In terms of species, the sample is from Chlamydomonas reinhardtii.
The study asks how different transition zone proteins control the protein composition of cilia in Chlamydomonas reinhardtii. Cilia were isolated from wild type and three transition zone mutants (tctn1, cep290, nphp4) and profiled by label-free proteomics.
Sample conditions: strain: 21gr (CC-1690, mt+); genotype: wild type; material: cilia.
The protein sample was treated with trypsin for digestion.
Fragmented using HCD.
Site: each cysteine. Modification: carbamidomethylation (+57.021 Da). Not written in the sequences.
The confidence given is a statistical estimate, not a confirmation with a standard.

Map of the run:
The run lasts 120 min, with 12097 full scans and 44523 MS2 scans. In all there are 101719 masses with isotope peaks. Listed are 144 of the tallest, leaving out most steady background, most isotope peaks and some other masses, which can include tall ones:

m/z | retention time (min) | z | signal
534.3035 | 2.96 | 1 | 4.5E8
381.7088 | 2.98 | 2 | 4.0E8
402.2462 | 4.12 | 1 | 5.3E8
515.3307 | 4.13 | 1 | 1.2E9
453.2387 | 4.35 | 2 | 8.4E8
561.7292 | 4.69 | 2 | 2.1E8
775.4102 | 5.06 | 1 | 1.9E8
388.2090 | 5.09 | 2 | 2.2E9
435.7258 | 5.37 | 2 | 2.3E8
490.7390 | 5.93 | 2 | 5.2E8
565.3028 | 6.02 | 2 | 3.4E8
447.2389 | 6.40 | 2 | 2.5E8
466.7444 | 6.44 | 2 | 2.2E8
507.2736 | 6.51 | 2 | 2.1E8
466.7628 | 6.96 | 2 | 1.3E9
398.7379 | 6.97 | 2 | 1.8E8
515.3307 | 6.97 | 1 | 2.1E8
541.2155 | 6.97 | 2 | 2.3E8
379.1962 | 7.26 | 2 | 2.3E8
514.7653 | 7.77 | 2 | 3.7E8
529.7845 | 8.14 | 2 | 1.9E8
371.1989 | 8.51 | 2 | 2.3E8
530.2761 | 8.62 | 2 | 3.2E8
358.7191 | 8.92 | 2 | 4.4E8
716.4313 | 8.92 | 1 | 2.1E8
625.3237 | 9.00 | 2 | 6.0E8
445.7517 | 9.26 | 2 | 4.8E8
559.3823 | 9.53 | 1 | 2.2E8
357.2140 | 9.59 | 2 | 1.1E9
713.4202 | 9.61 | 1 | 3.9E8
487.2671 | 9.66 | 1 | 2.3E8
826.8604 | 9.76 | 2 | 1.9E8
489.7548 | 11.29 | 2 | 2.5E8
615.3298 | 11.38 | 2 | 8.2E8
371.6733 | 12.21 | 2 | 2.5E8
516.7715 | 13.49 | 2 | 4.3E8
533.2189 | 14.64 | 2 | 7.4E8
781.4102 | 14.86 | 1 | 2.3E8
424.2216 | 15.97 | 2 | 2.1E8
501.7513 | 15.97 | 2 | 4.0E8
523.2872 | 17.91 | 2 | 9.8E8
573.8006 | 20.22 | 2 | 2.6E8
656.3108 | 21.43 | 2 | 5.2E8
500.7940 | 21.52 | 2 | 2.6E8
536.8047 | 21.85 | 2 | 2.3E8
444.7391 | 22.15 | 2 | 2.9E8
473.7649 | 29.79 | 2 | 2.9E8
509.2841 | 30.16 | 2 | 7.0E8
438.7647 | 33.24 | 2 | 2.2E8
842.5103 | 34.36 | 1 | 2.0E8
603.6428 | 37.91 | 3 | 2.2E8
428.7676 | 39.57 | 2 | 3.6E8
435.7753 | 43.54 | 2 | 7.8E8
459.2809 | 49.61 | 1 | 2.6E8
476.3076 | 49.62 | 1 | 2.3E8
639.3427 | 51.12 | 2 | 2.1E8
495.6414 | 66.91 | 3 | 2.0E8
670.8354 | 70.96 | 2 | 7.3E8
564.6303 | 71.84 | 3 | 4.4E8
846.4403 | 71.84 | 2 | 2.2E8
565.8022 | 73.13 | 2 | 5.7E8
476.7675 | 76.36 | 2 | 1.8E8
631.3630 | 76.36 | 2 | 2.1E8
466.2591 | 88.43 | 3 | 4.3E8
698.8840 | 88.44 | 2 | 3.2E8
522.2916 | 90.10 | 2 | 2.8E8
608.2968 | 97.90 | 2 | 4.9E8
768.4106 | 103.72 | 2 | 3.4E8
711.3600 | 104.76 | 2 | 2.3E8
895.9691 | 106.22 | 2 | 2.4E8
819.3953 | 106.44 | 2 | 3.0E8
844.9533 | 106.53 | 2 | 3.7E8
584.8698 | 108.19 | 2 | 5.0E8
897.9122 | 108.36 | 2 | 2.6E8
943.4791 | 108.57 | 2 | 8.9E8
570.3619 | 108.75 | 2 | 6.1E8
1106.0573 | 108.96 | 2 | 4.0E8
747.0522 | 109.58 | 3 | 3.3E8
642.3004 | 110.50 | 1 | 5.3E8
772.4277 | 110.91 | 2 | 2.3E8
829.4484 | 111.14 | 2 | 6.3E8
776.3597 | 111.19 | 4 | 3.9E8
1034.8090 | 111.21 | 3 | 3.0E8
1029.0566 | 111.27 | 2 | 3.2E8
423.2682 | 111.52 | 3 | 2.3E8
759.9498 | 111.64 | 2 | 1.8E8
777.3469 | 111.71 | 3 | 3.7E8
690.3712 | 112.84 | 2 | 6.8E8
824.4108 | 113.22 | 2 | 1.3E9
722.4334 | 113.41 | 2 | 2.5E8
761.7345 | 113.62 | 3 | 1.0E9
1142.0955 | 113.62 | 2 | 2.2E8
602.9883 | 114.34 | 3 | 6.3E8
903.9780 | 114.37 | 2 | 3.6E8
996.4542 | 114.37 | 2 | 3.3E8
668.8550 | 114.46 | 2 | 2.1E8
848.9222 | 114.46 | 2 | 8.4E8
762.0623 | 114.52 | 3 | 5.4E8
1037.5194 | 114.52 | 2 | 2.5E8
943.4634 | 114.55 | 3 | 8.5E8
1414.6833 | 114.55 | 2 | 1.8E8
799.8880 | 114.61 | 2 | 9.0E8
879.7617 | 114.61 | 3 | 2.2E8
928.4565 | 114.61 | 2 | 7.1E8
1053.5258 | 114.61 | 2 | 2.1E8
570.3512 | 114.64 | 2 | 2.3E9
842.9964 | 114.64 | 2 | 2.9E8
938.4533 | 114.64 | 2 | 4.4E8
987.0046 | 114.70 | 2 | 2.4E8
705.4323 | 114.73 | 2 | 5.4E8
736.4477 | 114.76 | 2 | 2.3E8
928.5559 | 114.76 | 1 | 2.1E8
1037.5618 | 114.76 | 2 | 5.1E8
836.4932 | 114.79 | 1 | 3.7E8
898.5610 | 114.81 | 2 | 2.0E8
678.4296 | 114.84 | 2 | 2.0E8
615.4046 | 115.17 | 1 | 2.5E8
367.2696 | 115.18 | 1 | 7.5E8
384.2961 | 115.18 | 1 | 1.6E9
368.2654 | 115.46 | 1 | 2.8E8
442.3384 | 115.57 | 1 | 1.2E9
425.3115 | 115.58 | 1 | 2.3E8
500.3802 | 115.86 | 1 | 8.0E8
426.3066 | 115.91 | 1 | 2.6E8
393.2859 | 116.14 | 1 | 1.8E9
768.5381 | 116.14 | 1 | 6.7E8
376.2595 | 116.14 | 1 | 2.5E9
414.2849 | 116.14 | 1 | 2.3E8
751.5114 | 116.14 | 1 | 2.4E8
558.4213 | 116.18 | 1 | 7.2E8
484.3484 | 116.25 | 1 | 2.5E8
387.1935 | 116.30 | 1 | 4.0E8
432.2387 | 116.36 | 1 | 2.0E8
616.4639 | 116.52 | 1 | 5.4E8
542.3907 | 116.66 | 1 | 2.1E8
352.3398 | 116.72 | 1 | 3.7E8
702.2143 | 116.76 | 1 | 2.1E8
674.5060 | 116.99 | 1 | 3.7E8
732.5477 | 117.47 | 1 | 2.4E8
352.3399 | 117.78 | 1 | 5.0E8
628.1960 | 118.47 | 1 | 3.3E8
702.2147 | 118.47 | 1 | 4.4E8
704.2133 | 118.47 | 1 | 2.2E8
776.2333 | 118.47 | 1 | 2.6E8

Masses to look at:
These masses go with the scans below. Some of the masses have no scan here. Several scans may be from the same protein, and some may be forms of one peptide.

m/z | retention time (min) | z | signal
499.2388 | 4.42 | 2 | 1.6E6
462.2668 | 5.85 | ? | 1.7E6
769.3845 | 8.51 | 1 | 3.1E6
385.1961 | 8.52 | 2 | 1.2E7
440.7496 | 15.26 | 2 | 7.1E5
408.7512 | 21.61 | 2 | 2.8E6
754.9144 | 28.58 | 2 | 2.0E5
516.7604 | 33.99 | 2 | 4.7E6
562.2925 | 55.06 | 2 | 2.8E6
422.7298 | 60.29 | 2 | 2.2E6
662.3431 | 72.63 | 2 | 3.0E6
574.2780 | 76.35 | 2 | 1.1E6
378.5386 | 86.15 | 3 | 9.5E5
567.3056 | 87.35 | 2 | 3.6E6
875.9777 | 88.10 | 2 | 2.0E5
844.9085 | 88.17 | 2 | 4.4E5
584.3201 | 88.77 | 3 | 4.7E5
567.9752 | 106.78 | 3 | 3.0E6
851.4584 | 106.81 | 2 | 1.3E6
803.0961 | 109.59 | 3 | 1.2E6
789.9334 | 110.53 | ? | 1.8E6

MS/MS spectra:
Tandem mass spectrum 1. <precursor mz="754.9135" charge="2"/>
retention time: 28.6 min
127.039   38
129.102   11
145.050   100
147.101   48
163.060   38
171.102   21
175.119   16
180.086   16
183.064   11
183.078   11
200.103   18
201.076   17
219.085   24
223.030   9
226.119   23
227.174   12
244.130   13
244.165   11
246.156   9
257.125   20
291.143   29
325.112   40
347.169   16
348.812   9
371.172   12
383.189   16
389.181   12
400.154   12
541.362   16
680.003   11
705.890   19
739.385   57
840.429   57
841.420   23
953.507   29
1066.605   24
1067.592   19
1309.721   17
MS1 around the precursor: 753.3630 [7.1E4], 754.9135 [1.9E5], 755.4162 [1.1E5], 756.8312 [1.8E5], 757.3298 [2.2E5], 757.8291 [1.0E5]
Peptide candidates: {"AQGSVLLTPSHATAR": "99%"}
Source protein: Uncharacterized protein (CHLRE_03g174800v5, A0A2K3DXC2)
What each peak is: {"y1": 175.12, "b2-NH3": 183.08, "b2": 200.10, "int(GSV-H2O)": 226.12, "int(GSV)": 244.13, "y2": 246.16, "b3": 257.13, "y7": 739.39, "y8": 840.43, "y10": 1066.61, "y13": 1309.72}

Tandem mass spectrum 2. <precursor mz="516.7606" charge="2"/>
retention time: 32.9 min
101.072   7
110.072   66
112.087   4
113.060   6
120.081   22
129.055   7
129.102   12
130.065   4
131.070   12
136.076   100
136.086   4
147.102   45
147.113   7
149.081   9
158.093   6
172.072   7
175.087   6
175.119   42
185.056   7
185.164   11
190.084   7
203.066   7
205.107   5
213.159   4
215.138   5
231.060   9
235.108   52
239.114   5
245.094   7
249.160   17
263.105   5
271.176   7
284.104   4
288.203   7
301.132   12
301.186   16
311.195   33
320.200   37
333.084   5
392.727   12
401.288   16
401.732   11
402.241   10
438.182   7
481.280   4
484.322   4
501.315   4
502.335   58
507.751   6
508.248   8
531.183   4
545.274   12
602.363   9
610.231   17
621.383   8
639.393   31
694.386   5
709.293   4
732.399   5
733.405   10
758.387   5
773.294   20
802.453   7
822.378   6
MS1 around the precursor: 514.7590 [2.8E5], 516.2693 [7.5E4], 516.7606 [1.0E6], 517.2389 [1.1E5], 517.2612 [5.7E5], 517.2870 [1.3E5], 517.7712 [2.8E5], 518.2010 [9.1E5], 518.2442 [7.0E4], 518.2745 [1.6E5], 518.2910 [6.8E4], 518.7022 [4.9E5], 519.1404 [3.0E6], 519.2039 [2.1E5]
Peptide candidates: {"DDYHTLLR": "99%"}
Source protein: Dynein regulatory complex protein 8 (DRC8, A8J3A0)
What each peak is: {"imm H": 110.07, "imm R-NH3": 112.09, "imm Y": 136.08, "y1-NH3": 158.09, "y1": 175.12, "a2": 203.07, "int(TL)": 215.14, "b2": 231.06, "int(HT)": 239.11, "y2-NH3": 271.18, "y2": 288.20, "int(YH)": 301.13, "y5-H2O++": 311.20, "y5++": 320.20, "y6-H2O++": 392.73, "y3": 401.29, "y6++": 401.73, "y4-H2O": 484.32, "y4": 502.34, "precursor-H2O++": 507.75, "precursor-NH3++": 508.25, "b4": 531.18, "y5-H2O": 621.38, "y5": 639.39, "y6": 802.45}

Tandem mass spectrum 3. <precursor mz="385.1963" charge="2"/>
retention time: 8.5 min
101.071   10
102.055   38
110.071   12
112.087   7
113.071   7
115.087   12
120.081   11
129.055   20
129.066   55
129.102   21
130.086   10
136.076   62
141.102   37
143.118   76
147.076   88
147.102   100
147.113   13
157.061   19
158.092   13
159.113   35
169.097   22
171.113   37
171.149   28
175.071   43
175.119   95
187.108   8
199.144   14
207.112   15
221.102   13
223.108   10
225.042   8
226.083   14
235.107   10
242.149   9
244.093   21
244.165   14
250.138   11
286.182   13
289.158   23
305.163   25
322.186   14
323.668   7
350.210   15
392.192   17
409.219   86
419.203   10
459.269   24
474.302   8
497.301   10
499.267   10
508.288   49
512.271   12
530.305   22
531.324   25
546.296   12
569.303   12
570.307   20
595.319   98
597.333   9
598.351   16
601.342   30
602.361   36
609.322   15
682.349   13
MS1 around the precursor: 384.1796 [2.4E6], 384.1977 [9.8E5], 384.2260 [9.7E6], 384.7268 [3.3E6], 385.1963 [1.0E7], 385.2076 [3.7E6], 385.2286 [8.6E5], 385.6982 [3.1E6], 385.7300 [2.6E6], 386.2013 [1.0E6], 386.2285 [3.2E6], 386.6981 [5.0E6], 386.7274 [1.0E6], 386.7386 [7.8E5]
Peptide candidates: {"SSSVFSR": "85%"}
Source protein: Uncharacterized protein (CHLRE_06g309800v5, A0A2K3DRK4)
What each peak is: {"imm R-NH3": 112.09, "imm F": 120.08, "a2": 147.08, "b2-H2O": 157.06, "y1-NH3": 158.09, "b2": 175.07, "y1": 175.12, "b3-H2O": 244.09, "y5-H2O++": 289.16, "y3-NH3": 392.19, "y3": 409.22, "y4": 508.29, "y5": 595.32, "y6": 682.35}

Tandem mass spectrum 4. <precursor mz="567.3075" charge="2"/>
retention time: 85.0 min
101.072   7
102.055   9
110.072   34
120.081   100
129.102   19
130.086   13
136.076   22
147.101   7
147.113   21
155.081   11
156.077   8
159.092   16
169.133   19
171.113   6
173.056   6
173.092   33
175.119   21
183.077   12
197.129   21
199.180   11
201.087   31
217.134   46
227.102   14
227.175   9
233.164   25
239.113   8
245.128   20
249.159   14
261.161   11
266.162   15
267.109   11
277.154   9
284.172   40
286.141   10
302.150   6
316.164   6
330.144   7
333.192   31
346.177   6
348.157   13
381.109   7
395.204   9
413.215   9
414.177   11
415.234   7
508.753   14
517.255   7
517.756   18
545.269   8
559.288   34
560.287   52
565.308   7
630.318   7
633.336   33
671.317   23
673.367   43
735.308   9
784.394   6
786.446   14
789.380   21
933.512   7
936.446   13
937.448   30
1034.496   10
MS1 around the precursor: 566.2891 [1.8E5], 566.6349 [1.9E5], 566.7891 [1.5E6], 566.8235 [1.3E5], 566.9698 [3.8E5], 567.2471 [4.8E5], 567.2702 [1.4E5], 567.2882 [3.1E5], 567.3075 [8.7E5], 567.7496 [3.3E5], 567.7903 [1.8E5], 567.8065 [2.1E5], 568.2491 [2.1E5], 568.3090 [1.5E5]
Peptide candidates: {"EAFILFEHK": "90%"}
Source protein: Dynein regulatory complex protein 8 (DRC8, A8J3A0)
What each peak is: {"a1": 102.06, "imm H": 110.07, "imm F": 120.08, "y1-H2O": 129.10, "y1-NH3": 130.09, "y1": 147.11, "a2": 173.09, "b2-H2O": 183.08, "b2": 201.09, "y2-H2O": 266.16, "y2": 284.17, "b3-H2O": 330.14, "b3": 348.16, "y3-H2O": 395.20, "y3": 413.22, "int(FEH)": 414.18, "y4": 560.29, "y5": 673.37, "y6": 786.45, "y7": 933.51}

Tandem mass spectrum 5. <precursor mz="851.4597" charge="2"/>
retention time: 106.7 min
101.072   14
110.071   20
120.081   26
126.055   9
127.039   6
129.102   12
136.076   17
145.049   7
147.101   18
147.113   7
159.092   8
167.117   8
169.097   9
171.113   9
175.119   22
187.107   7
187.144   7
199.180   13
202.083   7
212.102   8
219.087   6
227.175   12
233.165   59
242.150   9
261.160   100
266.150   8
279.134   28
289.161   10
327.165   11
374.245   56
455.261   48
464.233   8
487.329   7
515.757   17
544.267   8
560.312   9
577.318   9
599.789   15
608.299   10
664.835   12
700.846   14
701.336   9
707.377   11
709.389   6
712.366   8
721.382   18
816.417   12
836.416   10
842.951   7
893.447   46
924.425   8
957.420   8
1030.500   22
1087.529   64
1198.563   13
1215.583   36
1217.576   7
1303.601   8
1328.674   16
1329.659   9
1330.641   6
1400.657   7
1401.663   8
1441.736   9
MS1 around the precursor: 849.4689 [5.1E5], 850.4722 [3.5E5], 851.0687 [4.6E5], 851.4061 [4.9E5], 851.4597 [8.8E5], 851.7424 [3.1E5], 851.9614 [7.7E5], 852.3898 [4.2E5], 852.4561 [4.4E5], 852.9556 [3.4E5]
Peptide candidates: {"FILLQGHGEFATVNR": "99%"}
Source protein: Intraflagellar transport protein 25 (IFT25, B8LIX8)
What each peak is: {"imm Q": 101.07, "imm H": 110.07, "imm F": 120.08, "y1": 175.12, "int(IL-CO)": 199.18, "int(IL)": 227.18, "a2": 233.17, "int(LQ)": 242.15, "b2": 261.16, "y2": 289.16, "b3": 374.25, "b4": 487.33, "y9++": 515.76, "y10++": 544.27, "y5": 560.31, "y11-NH3++": 599.79, "y11++": 608.30, "y12++": 664.84, "y6": 707.38, "y13-H2O++": 712.37, "y13++": 721.38, "y7": 836.42, "precursor-NH3++": 842.95, "y8": 893.45, "y9": 1030.50, "y10": 1087.53, "y11-NH3": 1198.56, "y11": 1215.58, "y12": 1328.67, "y13": 1441.74}

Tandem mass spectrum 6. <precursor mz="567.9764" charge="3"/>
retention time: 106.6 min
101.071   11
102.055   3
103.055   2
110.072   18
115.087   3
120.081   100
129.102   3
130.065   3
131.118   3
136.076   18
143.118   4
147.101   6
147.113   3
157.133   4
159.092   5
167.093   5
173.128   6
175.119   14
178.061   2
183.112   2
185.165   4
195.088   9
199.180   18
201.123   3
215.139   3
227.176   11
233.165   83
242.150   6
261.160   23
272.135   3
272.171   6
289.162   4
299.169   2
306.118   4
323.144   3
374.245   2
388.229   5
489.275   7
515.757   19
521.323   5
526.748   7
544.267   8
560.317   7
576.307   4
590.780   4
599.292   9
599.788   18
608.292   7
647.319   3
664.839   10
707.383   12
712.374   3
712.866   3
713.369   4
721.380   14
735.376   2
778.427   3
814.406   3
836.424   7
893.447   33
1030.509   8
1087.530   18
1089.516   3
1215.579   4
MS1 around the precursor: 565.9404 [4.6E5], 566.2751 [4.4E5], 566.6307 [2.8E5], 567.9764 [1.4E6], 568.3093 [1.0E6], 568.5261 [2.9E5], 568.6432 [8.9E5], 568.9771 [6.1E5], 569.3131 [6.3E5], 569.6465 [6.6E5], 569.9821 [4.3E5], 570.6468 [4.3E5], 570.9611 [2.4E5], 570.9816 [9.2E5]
Same neutral mass as scan 5, at another charge and at about the same time. Recurring here: scan 5's y9, y9++, y10, y10++, y11, y11++, y12++ and y13++.
Peptide candidates: {"FILLQGHGEFATVNR": "99%"}
Source protein: Intraflagellar transport protein 25 (IFT25, B8LIX8)
What each peak is: {"imm Q": 101.07, "imm E": 102.06, "imm H": 110.07, "imm F": 120.08, "int(GH-CO)": 167.09, "int(TV-CO)": 173.13, "y1": 175.12, "int(TV-H2O)": 183.11, "int(GH)": 195.09, "int(IL-CO)": 199.18, "int(TV)": 201.12, "int(IL)": 227.18, "a2": 233.17, "int(LQ)": 242.15, "b2": 261.16, "y2-NH3": 272.14, "y2": 289.16, "int(LQG)": 299.17, "int(QGH)": 323.14, "b3": 374.25, "y3": 388.23, "y4": 489.28, "y9++": 515.76, "y10++": 544.27, "y5": 560.32, "y11-H2O++": 599.29, "y11-NH3++": 599.79, "y11++": 608.29, "y12++": 664.84, "y6": 707.38, "y13-H2O++": 712.37, "y13-NH3++": 712.87, "y13-NH3++ M+1": 713.37, "y13++": 721.38, "y7": 836.42, "y8": 893.45, "y9": 1030.51, "y10": 1087.53, "y11": 1215.58}

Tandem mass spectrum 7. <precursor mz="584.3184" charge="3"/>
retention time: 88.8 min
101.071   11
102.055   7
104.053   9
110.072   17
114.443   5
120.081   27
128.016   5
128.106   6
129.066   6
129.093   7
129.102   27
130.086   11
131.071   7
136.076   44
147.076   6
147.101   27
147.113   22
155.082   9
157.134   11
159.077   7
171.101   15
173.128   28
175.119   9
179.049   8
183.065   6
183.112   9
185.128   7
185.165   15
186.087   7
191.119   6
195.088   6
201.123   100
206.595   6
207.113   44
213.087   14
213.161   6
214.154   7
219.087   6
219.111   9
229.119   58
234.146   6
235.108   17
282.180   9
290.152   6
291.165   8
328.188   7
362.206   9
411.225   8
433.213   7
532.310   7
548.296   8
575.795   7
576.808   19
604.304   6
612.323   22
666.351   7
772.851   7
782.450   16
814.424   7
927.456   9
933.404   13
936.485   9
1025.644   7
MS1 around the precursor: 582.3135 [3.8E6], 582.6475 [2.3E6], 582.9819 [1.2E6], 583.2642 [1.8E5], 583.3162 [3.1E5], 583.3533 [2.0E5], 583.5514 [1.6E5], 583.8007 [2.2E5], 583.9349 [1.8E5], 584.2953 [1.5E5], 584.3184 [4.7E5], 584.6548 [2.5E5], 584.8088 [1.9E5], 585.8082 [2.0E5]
Peptide candidates: {"DLVTVAGGGAQHLAVAGSK": "99%"}
Source protein: Heterokaryon incompatibility domain-containing protein (CHLRE_05g245700v5, A0A2K3DS63)
What each peak is: {"imm Q": 101.07, "imm H": 110.07, "y1-H2O": 129.10, "y1-NH3": 130.09, "y1": 147.11, "int(AGG)": 186.09, "a2": 201.12, "b2": 229.12, "y2": 234.15, "y3": 291.17, "b3": 328.19, "y4": 362.21, "b4-H2O": 411.23, "y6": 532.31, "y12++": 548.30, "y13++": 576.81, "y14++": 612.32, "y8": 782.45}

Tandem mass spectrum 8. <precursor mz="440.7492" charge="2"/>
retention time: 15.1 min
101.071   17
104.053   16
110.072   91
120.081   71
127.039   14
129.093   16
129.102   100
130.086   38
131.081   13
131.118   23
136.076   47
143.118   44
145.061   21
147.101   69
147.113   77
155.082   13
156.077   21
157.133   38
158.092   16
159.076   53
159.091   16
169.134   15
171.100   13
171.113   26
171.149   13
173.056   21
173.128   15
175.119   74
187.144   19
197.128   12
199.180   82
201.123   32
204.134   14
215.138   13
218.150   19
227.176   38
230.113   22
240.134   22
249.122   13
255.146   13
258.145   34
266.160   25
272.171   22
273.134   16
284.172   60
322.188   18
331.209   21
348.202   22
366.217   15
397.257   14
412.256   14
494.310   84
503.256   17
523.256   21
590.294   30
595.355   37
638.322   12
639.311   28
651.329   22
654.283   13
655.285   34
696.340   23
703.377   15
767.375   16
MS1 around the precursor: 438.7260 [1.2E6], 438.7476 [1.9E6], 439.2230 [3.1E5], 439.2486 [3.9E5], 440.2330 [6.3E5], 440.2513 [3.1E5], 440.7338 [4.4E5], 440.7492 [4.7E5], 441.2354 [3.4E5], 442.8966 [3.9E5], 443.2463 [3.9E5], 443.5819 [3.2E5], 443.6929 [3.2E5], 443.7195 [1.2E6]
Peptide candidates: {"DGLTPLHK": "99%"}
Source protein: Heterokaryon incompatibility domain-containing protein (CHLRE_05g245700v5, A0A2K3DS63)
What each peak is: {"imm H": 110.07, "y1-H2O": 129.10, "y1-NH3": 130.09, "a2": 145.06, "y1": 147.11, "b2": 173.06, "a3": 258.15, "y2-H2O": 266.16, "y2": 284.17, "int(PLH)": 348.20, "y3": 397.26, "y4": 494.31, "y5": 595.36}

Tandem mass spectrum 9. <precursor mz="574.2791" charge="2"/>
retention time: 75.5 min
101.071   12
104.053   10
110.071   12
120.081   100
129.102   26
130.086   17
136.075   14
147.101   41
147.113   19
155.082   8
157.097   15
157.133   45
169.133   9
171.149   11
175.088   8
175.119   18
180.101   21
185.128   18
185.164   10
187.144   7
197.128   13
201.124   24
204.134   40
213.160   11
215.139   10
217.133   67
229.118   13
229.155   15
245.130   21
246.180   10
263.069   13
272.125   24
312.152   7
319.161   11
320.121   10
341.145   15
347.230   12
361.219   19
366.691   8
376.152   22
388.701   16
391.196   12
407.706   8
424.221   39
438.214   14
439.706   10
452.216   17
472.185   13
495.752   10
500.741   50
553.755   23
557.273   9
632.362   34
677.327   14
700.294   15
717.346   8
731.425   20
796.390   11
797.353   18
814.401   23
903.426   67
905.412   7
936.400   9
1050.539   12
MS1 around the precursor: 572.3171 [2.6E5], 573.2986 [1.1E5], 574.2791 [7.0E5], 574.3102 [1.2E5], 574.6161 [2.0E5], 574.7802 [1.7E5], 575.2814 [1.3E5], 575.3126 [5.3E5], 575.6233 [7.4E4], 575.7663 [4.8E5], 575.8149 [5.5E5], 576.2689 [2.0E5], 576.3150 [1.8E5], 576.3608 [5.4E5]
Peptide candidates: {"FPPENMLDGK": "99%"}
Source protein: Intraflagellar transport protein 25 (IFT25, B8LIX8)
What each peak is: {"imm M": 104.05, "imm F": 120.08, "y1-H2O": 129.10, "y1-NH3": 130.09, "y1": 147.11, "y2": 204.13, "a2": 217.13, "b2": 245.13, "y3": 319.16, "int(PEN)": 341.15, "y8++": 452.22, "int(PENM)": 472.19, "y9++": 500.74, "y6": 677.33, "int(PENMLD)": 700.29, "y8": 903.43}

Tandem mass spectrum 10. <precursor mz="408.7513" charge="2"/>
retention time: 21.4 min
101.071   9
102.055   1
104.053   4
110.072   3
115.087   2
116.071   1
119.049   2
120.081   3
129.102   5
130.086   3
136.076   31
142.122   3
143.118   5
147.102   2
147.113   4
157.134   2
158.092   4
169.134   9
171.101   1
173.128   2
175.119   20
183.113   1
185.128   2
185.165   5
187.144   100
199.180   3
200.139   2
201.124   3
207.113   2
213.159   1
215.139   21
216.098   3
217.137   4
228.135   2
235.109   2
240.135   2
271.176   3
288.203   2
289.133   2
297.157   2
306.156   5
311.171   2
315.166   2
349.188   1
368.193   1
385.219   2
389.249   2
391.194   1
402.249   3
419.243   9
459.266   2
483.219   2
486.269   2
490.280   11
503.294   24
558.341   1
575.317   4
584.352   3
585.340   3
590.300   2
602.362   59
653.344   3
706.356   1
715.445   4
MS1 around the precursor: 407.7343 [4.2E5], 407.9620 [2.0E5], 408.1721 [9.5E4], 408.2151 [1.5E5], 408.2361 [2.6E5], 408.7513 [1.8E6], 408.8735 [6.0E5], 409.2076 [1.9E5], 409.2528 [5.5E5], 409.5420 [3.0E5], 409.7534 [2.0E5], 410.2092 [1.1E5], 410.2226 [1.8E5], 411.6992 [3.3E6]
Peptide candidates: {"TLISNLR": "95%"}
Source protein: ATP-dependent DNA ligase family profile domain-containing protein (CHLRE_06g278177v5, A0A2K3DP21)
What each peak is: {"y1-NH3": 158.09, "int(IS-CO)": 173.13, "y1": 175.12, "int(IS-H2O)": 183.11, "a2": 187.14, "int(NL-CO)": 200.14, "int(IS)": 201.12, "b2": 215.14, "int(NL)": 228.14, "y2-NH3": 271.18, "y2": 288.20, "int(ISN-H2O)": 297.16, "int(ISN)": 315.17, "y3-NH3": 385.22, "y3": 402.25, "y5-H2O": 584.35, "y5-NH3": 585.34, "y5": 602.36, "y6": 715.45}

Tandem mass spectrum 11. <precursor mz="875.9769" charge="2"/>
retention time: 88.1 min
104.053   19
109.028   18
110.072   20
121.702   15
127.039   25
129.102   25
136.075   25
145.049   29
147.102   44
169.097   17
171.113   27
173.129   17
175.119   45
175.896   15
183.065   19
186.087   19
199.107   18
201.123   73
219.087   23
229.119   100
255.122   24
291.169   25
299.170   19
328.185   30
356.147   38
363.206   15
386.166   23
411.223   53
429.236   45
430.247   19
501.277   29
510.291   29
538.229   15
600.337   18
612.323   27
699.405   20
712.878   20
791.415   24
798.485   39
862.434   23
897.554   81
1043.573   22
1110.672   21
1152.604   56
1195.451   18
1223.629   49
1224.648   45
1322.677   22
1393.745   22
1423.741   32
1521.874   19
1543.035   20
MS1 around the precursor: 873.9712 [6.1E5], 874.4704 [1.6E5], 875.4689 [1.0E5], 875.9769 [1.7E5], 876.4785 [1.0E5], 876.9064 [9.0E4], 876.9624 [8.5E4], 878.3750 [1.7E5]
The same neutral mass as scan 7, in a different charge state. The peaks in common include scan 7's b2, b3, y3 and y14++.
Peptide candidates: {"DLVTVAGGGAQHLAVAGSK": "90%"}
Source protein: Heterokaryon incompatibility domain-containing protein (CHLRE_05g245700v5, A0A2K3DS63)
What each peak is: {"imm H": 110.07, "y1-H2O": 129.10, "int(AGG)": 186.09, "a2": 201.12, "b2": 229.12, "y3": 291.17, "int(AVAG)": 299.17, "b3": 328.19, "b4-H2O": 411.22, "b4": 429.24, "b5-H2O": 510.29, "y14++": 612.32, "y13": 1152.60, "y14": 1223.63, "y16": 1423.74}

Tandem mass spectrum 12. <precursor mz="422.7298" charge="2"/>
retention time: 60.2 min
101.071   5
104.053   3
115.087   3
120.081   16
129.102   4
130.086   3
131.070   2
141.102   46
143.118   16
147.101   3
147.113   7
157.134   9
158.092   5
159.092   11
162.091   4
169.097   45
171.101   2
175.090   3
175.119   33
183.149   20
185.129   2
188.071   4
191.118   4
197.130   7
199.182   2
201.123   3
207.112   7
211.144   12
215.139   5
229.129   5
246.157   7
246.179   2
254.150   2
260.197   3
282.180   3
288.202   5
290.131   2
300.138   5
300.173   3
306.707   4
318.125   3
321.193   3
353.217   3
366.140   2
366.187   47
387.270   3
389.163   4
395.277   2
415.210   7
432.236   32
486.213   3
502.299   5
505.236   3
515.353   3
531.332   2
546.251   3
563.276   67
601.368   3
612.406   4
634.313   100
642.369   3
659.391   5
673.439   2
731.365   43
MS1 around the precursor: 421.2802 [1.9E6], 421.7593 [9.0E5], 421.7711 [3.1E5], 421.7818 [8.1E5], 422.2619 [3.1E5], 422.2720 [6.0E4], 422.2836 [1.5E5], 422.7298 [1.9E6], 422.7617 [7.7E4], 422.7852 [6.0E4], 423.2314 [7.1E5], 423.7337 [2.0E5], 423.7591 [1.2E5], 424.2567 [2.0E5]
Peptide candidates: {"LPAMWAR": "99%"}
Source protein: Dynein-1-alpha heavy chain, flagellar inner arm I1 complex (DHC1, Q9SMH3)
What each peak is: {"imm M": 104.05, "int(PA-CO)": 141.10, "y1-NH3": 158.09, "imm W": 159.09, "int(PA)": 169.10, "y1": 175.12, "a2": 183.15, "b2": 211.14, "y2-NH3": 229.13, "y2": 246.16, "b3": 282.18, "int(MW-CO)": 290.13, "int(PAM)": 300.14, "int(MW)": 318.13, "y6++": 366.19, "int(AMW)": 389.16, "y3-NH3": 415.21, "y3": 432.24, "y4-NH3": 546.25, "y4": 563.28, "y5": 634.31, "y6": 731.37}

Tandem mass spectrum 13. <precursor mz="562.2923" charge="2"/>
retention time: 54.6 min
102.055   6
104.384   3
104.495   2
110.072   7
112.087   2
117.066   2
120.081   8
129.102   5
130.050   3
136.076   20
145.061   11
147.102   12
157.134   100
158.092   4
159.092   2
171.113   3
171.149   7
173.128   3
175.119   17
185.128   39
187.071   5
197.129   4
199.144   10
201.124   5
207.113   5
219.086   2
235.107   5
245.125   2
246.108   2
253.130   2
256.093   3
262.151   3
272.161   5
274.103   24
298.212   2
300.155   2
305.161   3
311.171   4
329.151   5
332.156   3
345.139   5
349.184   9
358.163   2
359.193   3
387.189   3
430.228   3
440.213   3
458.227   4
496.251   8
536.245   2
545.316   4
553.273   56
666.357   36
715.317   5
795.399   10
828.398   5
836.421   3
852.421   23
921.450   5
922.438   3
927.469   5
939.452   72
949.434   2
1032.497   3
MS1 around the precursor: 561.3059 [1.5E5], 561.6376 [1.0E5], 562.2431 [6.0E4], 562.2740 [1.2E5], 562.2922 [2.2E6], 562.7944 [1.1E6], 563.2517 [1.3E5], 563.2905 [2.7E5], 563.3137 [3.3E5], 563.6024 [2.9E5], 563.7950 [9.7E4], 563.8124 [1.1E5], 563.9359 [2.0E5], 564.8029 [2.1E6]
Peptide candidates: {"ALSGEIGFSSR": "99%"}
Source protein: Dynein-1-alpha heavy chain, flagellar inner arm I1 complex (DHC1, Q9SMH3)
What each peak is: {"imm E": 102.06, "imm R-NH3": 112.09, "int(SG-CO)": 117.07, "imm F": 120.08, "int(SG)": 145.06, "a2": 157.13, "y1-NH3": 158.09, "int(IG)": 171.11, "int(LS-CO)": 173.13, "y1": 175.12, "b2": 185.13, "int(GE)": 187.07, "int(LS)": 201.12, "int(FS-CO)": 207.11, "int(FS)": 235.11, "y2-NH3": 245.13, "int(SGE-H2O)": 256.09, "y2": 262.15, "b3": 272.16, "int(SGE)": 274.10, "int(GEI)": 300.16, "b4-H2O": 311.17, "y3-NH3": 332.16, "y3": 349.18, "int(LSGE)": 387.19, "a5": 430.23, "b5-H2O": 440.21, "b5": 458.23, "y4": 496.25, "y5-NH3": 536.25, "y5": 553.27, "y6": 666.36, "y7": 795.40, "y8": 852.42, "y9-H2O": 921.45, "y9": 939.45}

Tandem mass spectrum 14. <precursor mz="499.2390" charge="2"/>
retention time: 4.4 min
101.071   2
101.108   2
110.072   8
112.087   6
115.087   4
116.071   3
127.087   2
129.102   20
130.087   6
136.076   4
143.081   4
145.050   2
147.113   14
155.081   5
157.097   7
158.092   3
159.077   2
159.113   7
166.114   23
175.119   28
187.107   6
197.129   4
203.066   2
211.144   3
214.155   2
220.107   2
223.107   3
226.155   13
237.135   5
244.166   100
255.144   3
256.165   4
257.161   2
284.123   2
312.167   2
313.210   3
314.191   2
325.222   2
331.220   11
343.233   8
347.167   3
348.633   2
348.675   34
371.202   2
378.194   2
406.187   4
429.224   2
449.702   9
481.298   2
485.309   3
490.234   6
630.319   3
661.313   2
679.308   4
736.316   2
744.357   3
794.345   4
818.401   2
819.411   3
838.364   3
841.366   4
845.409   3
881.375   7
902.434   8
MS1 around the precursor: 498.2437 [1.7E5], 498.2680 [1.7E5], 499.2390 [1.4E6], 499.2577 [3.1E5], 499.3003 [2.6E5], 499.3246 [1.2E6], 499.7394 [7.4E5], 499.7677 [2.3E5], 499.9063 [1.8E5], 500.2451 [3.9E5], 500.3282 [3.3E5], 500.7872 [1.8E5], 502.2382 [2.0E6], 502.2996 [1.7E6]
Peptide candidates: {"VSDSYDRR": "99%"}
Source protein: Dynein-1-alpha heavy chain, flagellar inner arm I1 complex (DHC1, Q9SMH3)
What each peak is: {"imm R-NH3": 112.09, "imm Y": 136.08, "y1-NH3": 158.09, "a2": 159.11, "y1": 175.12, "b2": 187.11, "b3-H2O": 284.12, "y2-H2O": 313.21, "y2-NH3": 314.19, "y2": 331.22, "y5++": 348.68, "y6++": 406.19, "y3-NH3": 429.22, "y7++": 449.70, "precursor-H2O++": 490.23, "y5-NH3": 679.31, "y6-NH3": 794.35, "y7-NH3": 881.38}

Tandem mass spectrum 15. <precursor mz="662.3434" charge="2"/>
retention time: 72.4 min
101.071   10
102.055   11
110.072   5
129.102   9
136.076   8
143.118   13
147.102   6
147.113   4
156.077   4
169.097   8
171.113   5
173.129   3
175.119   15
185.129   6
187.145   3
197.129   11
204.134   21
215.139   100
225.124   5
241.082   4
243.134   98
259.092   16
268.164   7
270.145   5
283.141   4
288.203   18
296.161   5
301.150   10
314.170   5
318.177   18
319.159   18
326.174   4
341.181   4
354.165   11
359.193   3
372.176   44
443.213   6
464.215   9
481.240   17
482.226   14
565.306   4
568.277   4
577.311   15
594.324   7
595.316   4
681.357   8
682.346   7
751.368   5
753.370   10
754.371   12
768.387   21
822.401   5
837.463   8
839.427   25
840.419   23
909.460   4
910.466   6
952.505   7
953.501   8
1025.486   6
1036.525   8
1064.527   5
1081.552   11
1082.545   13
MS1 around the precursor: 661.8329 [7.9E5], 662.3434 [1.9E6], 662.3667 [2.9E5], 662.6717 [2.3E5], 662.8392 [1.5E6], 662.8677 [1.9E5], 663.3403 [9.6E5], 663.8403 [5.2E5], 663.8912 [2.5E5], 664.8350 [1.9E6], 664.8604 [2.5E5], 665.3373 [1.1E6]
Peptide candidates: {"LEELASSLYNGK": "99%"}
Source protein: Dynein-1-alpha heavy chain, flagellar inner arm I1 complex (DHC1, Q9SMH3)
What each peak is: {"imm E": 102.06, "y1-H2O": 129.10, "imm Y": 136.08, "y1": 147.11, "int(LA)": 185.13, "y2": 204.13, "a2": 215.14, "b2-H2O": 225.12, "int(EE-H2O)": 241.08, "b2": 243.13, "int(EE)": 259.09, "int(ELA-H2O)": 296.16, "y3-NH3": 301.15, "int(ELA)": 314.17, "y3": 318.18, "y6++": 341.18, "b3-H2O": 354.17, "int(LASS)": 359.19, "b3": 372.18, "int(EELA)": 443.21, "y4-NH3": 464.22, "y4": 481.24, "y5": 594.32, "y6": 681.36, "y7-NH3": 751.37, "y7": 768.39, "y8-NH3": 822.40, "y8": 839.43, "y9": 952.51, "y9 M+1": 953.50, "y10-NH3": 1064.53, "y10": 1081.55}

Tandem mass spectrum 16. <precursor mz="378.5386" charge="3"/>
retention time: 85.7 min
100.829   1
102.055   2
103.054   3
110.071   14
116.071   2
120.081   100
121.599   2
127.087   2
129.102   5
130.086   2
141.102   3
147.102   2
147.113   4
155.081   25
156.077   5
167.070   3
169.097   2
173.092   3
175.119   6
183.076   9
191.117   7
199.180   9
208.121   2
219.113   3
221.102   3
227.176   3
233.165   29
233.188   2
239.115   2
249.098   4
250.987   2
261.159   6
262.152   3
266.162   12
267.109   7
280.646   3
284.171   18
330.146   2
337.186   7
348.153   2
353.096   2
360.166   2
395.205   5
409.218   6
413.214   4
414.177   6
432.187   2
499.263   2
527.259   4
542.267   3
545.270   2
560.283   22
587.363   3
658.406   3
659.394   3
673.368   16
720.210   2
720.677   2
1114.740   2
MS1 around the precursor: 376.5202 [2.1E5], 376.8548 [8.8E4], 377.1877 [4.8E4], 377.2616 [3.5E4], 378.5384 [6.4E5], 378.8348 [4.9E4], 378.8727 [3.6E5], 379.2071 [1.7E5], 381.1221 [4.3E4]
The same neutral mass as scan 4, in a different charge state. The peaks in common include that scan's b3, y1, y2, y3, y4 and y5.
Peptide candidates: {"EAFILFEHK": "99%"}
Source protein: Dynein regulatory complex protein 8 (DRC8, A8J3A0)
What each peak is: {"a1": 102.06, "imm H": 110.07, "imm F": 120.08, "y1-H2O": 129.10, "y1-NH3": 130.09, "y1": 147.11, "a2": 173.09, "b2-H2O": 183.08, "int(AF-CO)": 191.12, "int(IL-CO)": 199.18, "int(AF)": 219.11, "int(IL)": 227.18, "int(FI-CO)": 233.17, "int(EH-CO)": 239.12, "int(EH-H2O)": 249.10, "int(FI)": 261.16, "y2-H2O": 266.16, "int(EH)": 267.11, "y4++": 280.65, "y2": 284.17, "b3-H2O": 330.15, "y5++": 337.19, "b3": 348.15, "y3-H2O": 395.21, "y3": 413.21, "int(FEH)": 414.18, "int(LFEH)": 527.26, "y4-H2O": 542.27, "y4": 560.28, "y5": 673.37}

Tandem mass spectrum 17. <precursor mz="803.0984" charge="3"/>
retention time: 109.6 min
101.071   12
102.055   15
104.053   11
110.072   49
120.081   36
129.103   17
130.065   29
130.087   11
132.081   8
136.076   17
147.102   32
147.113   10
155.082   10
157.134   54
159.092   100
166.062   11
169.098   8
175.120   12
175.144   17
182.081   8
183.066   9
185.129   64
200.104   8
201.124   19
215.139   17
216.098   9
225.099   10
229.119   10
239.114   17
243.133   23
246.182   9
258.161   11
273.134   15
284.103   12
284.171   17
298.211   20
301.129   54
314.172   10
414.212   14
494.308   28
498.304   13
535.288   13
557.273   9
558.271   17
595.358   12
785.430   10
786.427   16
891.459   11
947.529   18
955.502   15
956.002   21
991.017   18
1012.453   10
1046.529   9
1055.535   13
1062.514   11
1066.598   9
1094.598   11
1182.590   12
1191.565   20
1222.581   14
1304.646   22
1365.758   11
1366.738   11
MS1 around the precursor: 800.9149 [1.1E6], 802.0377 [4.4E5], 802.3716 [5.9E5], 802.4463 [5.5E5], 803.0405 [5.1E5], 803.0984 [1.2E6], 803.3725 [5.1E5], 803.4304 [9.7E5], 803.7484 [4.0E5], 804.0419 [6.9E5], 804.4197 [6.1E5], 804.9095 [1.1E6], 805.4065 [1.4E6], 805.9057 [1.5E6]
Peptide candidates: {"ALLEAGASTDIGDKDELLTPLHK": "90%"}
Source protein: Heterokaryon incompatibility domain-containing protein (CHLRE_05g245700v5, A0A2K3DS63)
What each peak is: {"imm E": 102.06, "imm H": 110.07, "y1-H2O": 129.10, "y1-NH3": 130.09, "y1": 147.11, "a2": 157.13, "b2": 185.13, "int(AGA)": 200.10, "int(GAS)": 216.10, "y2": 284.17, "b3": 298.21, "int(LEA)": 314.17, "y4": 494.31, "y5": 595.36, "y16++": 891.46, "y18++": 955.50, "y18++ M+1": 956.00, "y19++": 991.02, "y20-H2O++": 1046.53, "y20++": 1055.54}

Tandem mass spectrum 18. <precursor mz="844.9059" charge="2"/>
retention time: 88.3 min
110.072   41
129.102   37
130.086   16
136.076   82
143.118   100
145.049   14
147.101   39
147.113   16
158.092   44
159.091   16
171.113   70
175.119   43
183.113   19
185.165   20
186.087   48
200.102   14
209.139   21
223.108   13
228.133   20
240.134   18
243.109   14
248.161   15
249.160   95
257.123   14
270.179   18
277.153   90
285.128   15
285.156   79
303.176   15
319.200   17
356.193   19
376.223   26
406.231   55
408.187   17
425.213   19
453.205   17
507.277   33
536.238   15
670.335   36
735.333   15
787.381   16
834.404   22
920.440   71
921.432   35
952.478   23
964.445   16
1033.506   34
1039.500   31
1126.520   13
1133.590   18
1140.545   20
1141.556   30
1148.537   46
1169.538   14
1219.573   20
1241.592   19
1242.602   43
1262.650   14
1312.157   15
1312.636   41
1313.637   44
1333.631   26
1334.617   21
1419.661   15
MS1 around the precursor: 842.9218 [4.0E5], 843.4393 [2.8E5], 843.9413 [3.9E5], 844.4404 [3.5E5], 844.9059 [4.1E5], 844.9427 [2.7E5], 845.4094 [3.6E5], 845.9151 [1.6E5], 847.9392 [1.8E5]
Peptide candidates: {"GLNANADISYYTSATK": "90%"}
Source protein: Dynein-1-alpha heavy chain, flagellar inner arm I1 complex (DHC1, Q9SMH3)
What each peak is: {"y1-H2O": 129.10, "y1-NH3": 130.09, "imm Y": 136.08, "a2": 143.12, "y1": 147.11, "b2": 171.11, "y2": 248.16, "int(ANA)": 257.12, "b3": 285.16, "y3": 319.20, "b4": 356.19, "y4": 406.23, "b5-NH3": 453.21, "y5": 507.28, "y6": 670.34, "y8": 920.44, "y9": 1033.51, "y10": 1148.54, "y11": 1219.57, "y12": 1333.63}

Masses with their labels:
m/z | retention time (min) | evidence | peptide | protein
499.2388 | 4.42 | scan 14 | VSDSYDRR | DHC1
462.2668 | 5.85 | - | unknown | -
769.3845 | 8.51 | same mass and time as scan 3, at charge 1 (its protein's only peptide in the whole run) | SSSVFSR | Uncharacterized protein (A0A2K3DRK4) (rests on one peptide)
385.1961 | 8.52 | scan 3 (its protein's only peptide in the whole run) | SSSVFSR | Uncharacterized protein (A0A2K3DRK4) (rests on one peptide)
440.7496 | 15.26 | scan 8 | DGLTPLHK | Heterokaryon incompatibility domain-containing protein (A0A2K3DS63)
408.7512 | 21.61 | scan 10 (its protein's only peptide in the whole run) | TLISNLR | ATP-dependent DNA ligase family profile domain-containing protein (A0A2K3DP21) (rests on one peptide)
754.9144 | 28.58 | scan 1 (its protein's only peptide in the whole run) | AQGSVLLTPSHATAR | Uncharacterized protein (A0A2K3DXC2) (rests on one peptide)
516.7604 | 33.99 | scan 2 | DDYHTLLR | DRC8
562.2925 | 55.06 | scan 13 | ALSGEIGFSSR | DHC1
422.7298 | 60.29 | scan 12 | LPAMWAR | DHC1
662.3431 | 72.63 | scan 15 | LEELASSLYNGK | DHC1
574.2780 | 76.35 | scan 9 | FPPENMLDGK | IFT25
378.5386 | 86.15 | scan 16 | EAFILFEHK | DRC8
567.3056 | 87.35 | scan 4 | EAFILFEHK | DRC8
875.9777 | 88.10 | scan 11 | DLVTVAGGGAQHLAVAGSK | Heterokaryon incompatibility domain-containing protein (A0A2K3DS63)
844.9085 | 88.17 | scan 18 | GLNANADISYYTSATK | DHC1
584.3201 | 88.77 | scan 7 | DLVTVAGGGAQHLAVAGSK | Heterokaryon incompatibility domain-containing protein (A0A2K3DS63)
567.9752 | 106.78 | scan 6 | FILLQGHGEFATVNR | IFT25
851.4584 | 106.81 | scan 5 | FILLQGHGEFATVNR | IFT25
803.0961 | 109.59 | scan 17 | ALLEAGASTDIGDKDELLTPLHK | Heterokaryon incompatibility domain-containing protein (A0A2K3DS63)
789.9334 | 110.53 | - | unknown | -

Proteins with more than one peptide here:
- Scans 2, 4 and 16: 2 peptides of Dynein regulatory complex protein 8 (DRC8, A8J3A0). These scans cover residues 17-25 and 95-102 of its 166 residues.
- Scans 5, 6 and 9: 2 peptides of Intraflagellar transport protein 25 (IFT25, B8LIX8). These scans cover residues 23-32 and 114-128 of its 189 residues.
- Scans 7, 8, 11 and 17: 3 peptides of Heterokaryon incompatibility domain-containing protein (CHLRE_05g245700v5, A0A2K3DS63). These scans cover residues 543-561, 643-665 and 856-863 of its 1240 residues.
- Scans 12, 13, 14, 15 and 18: 5 peptides of Dynein-1-alpha heavy chain, flagellar inner arm I1 complex (DHC1, Q9SMH3). These scans cover residues 4247-4254, 4313-4328 and 4412-4441 of its 4625 residues.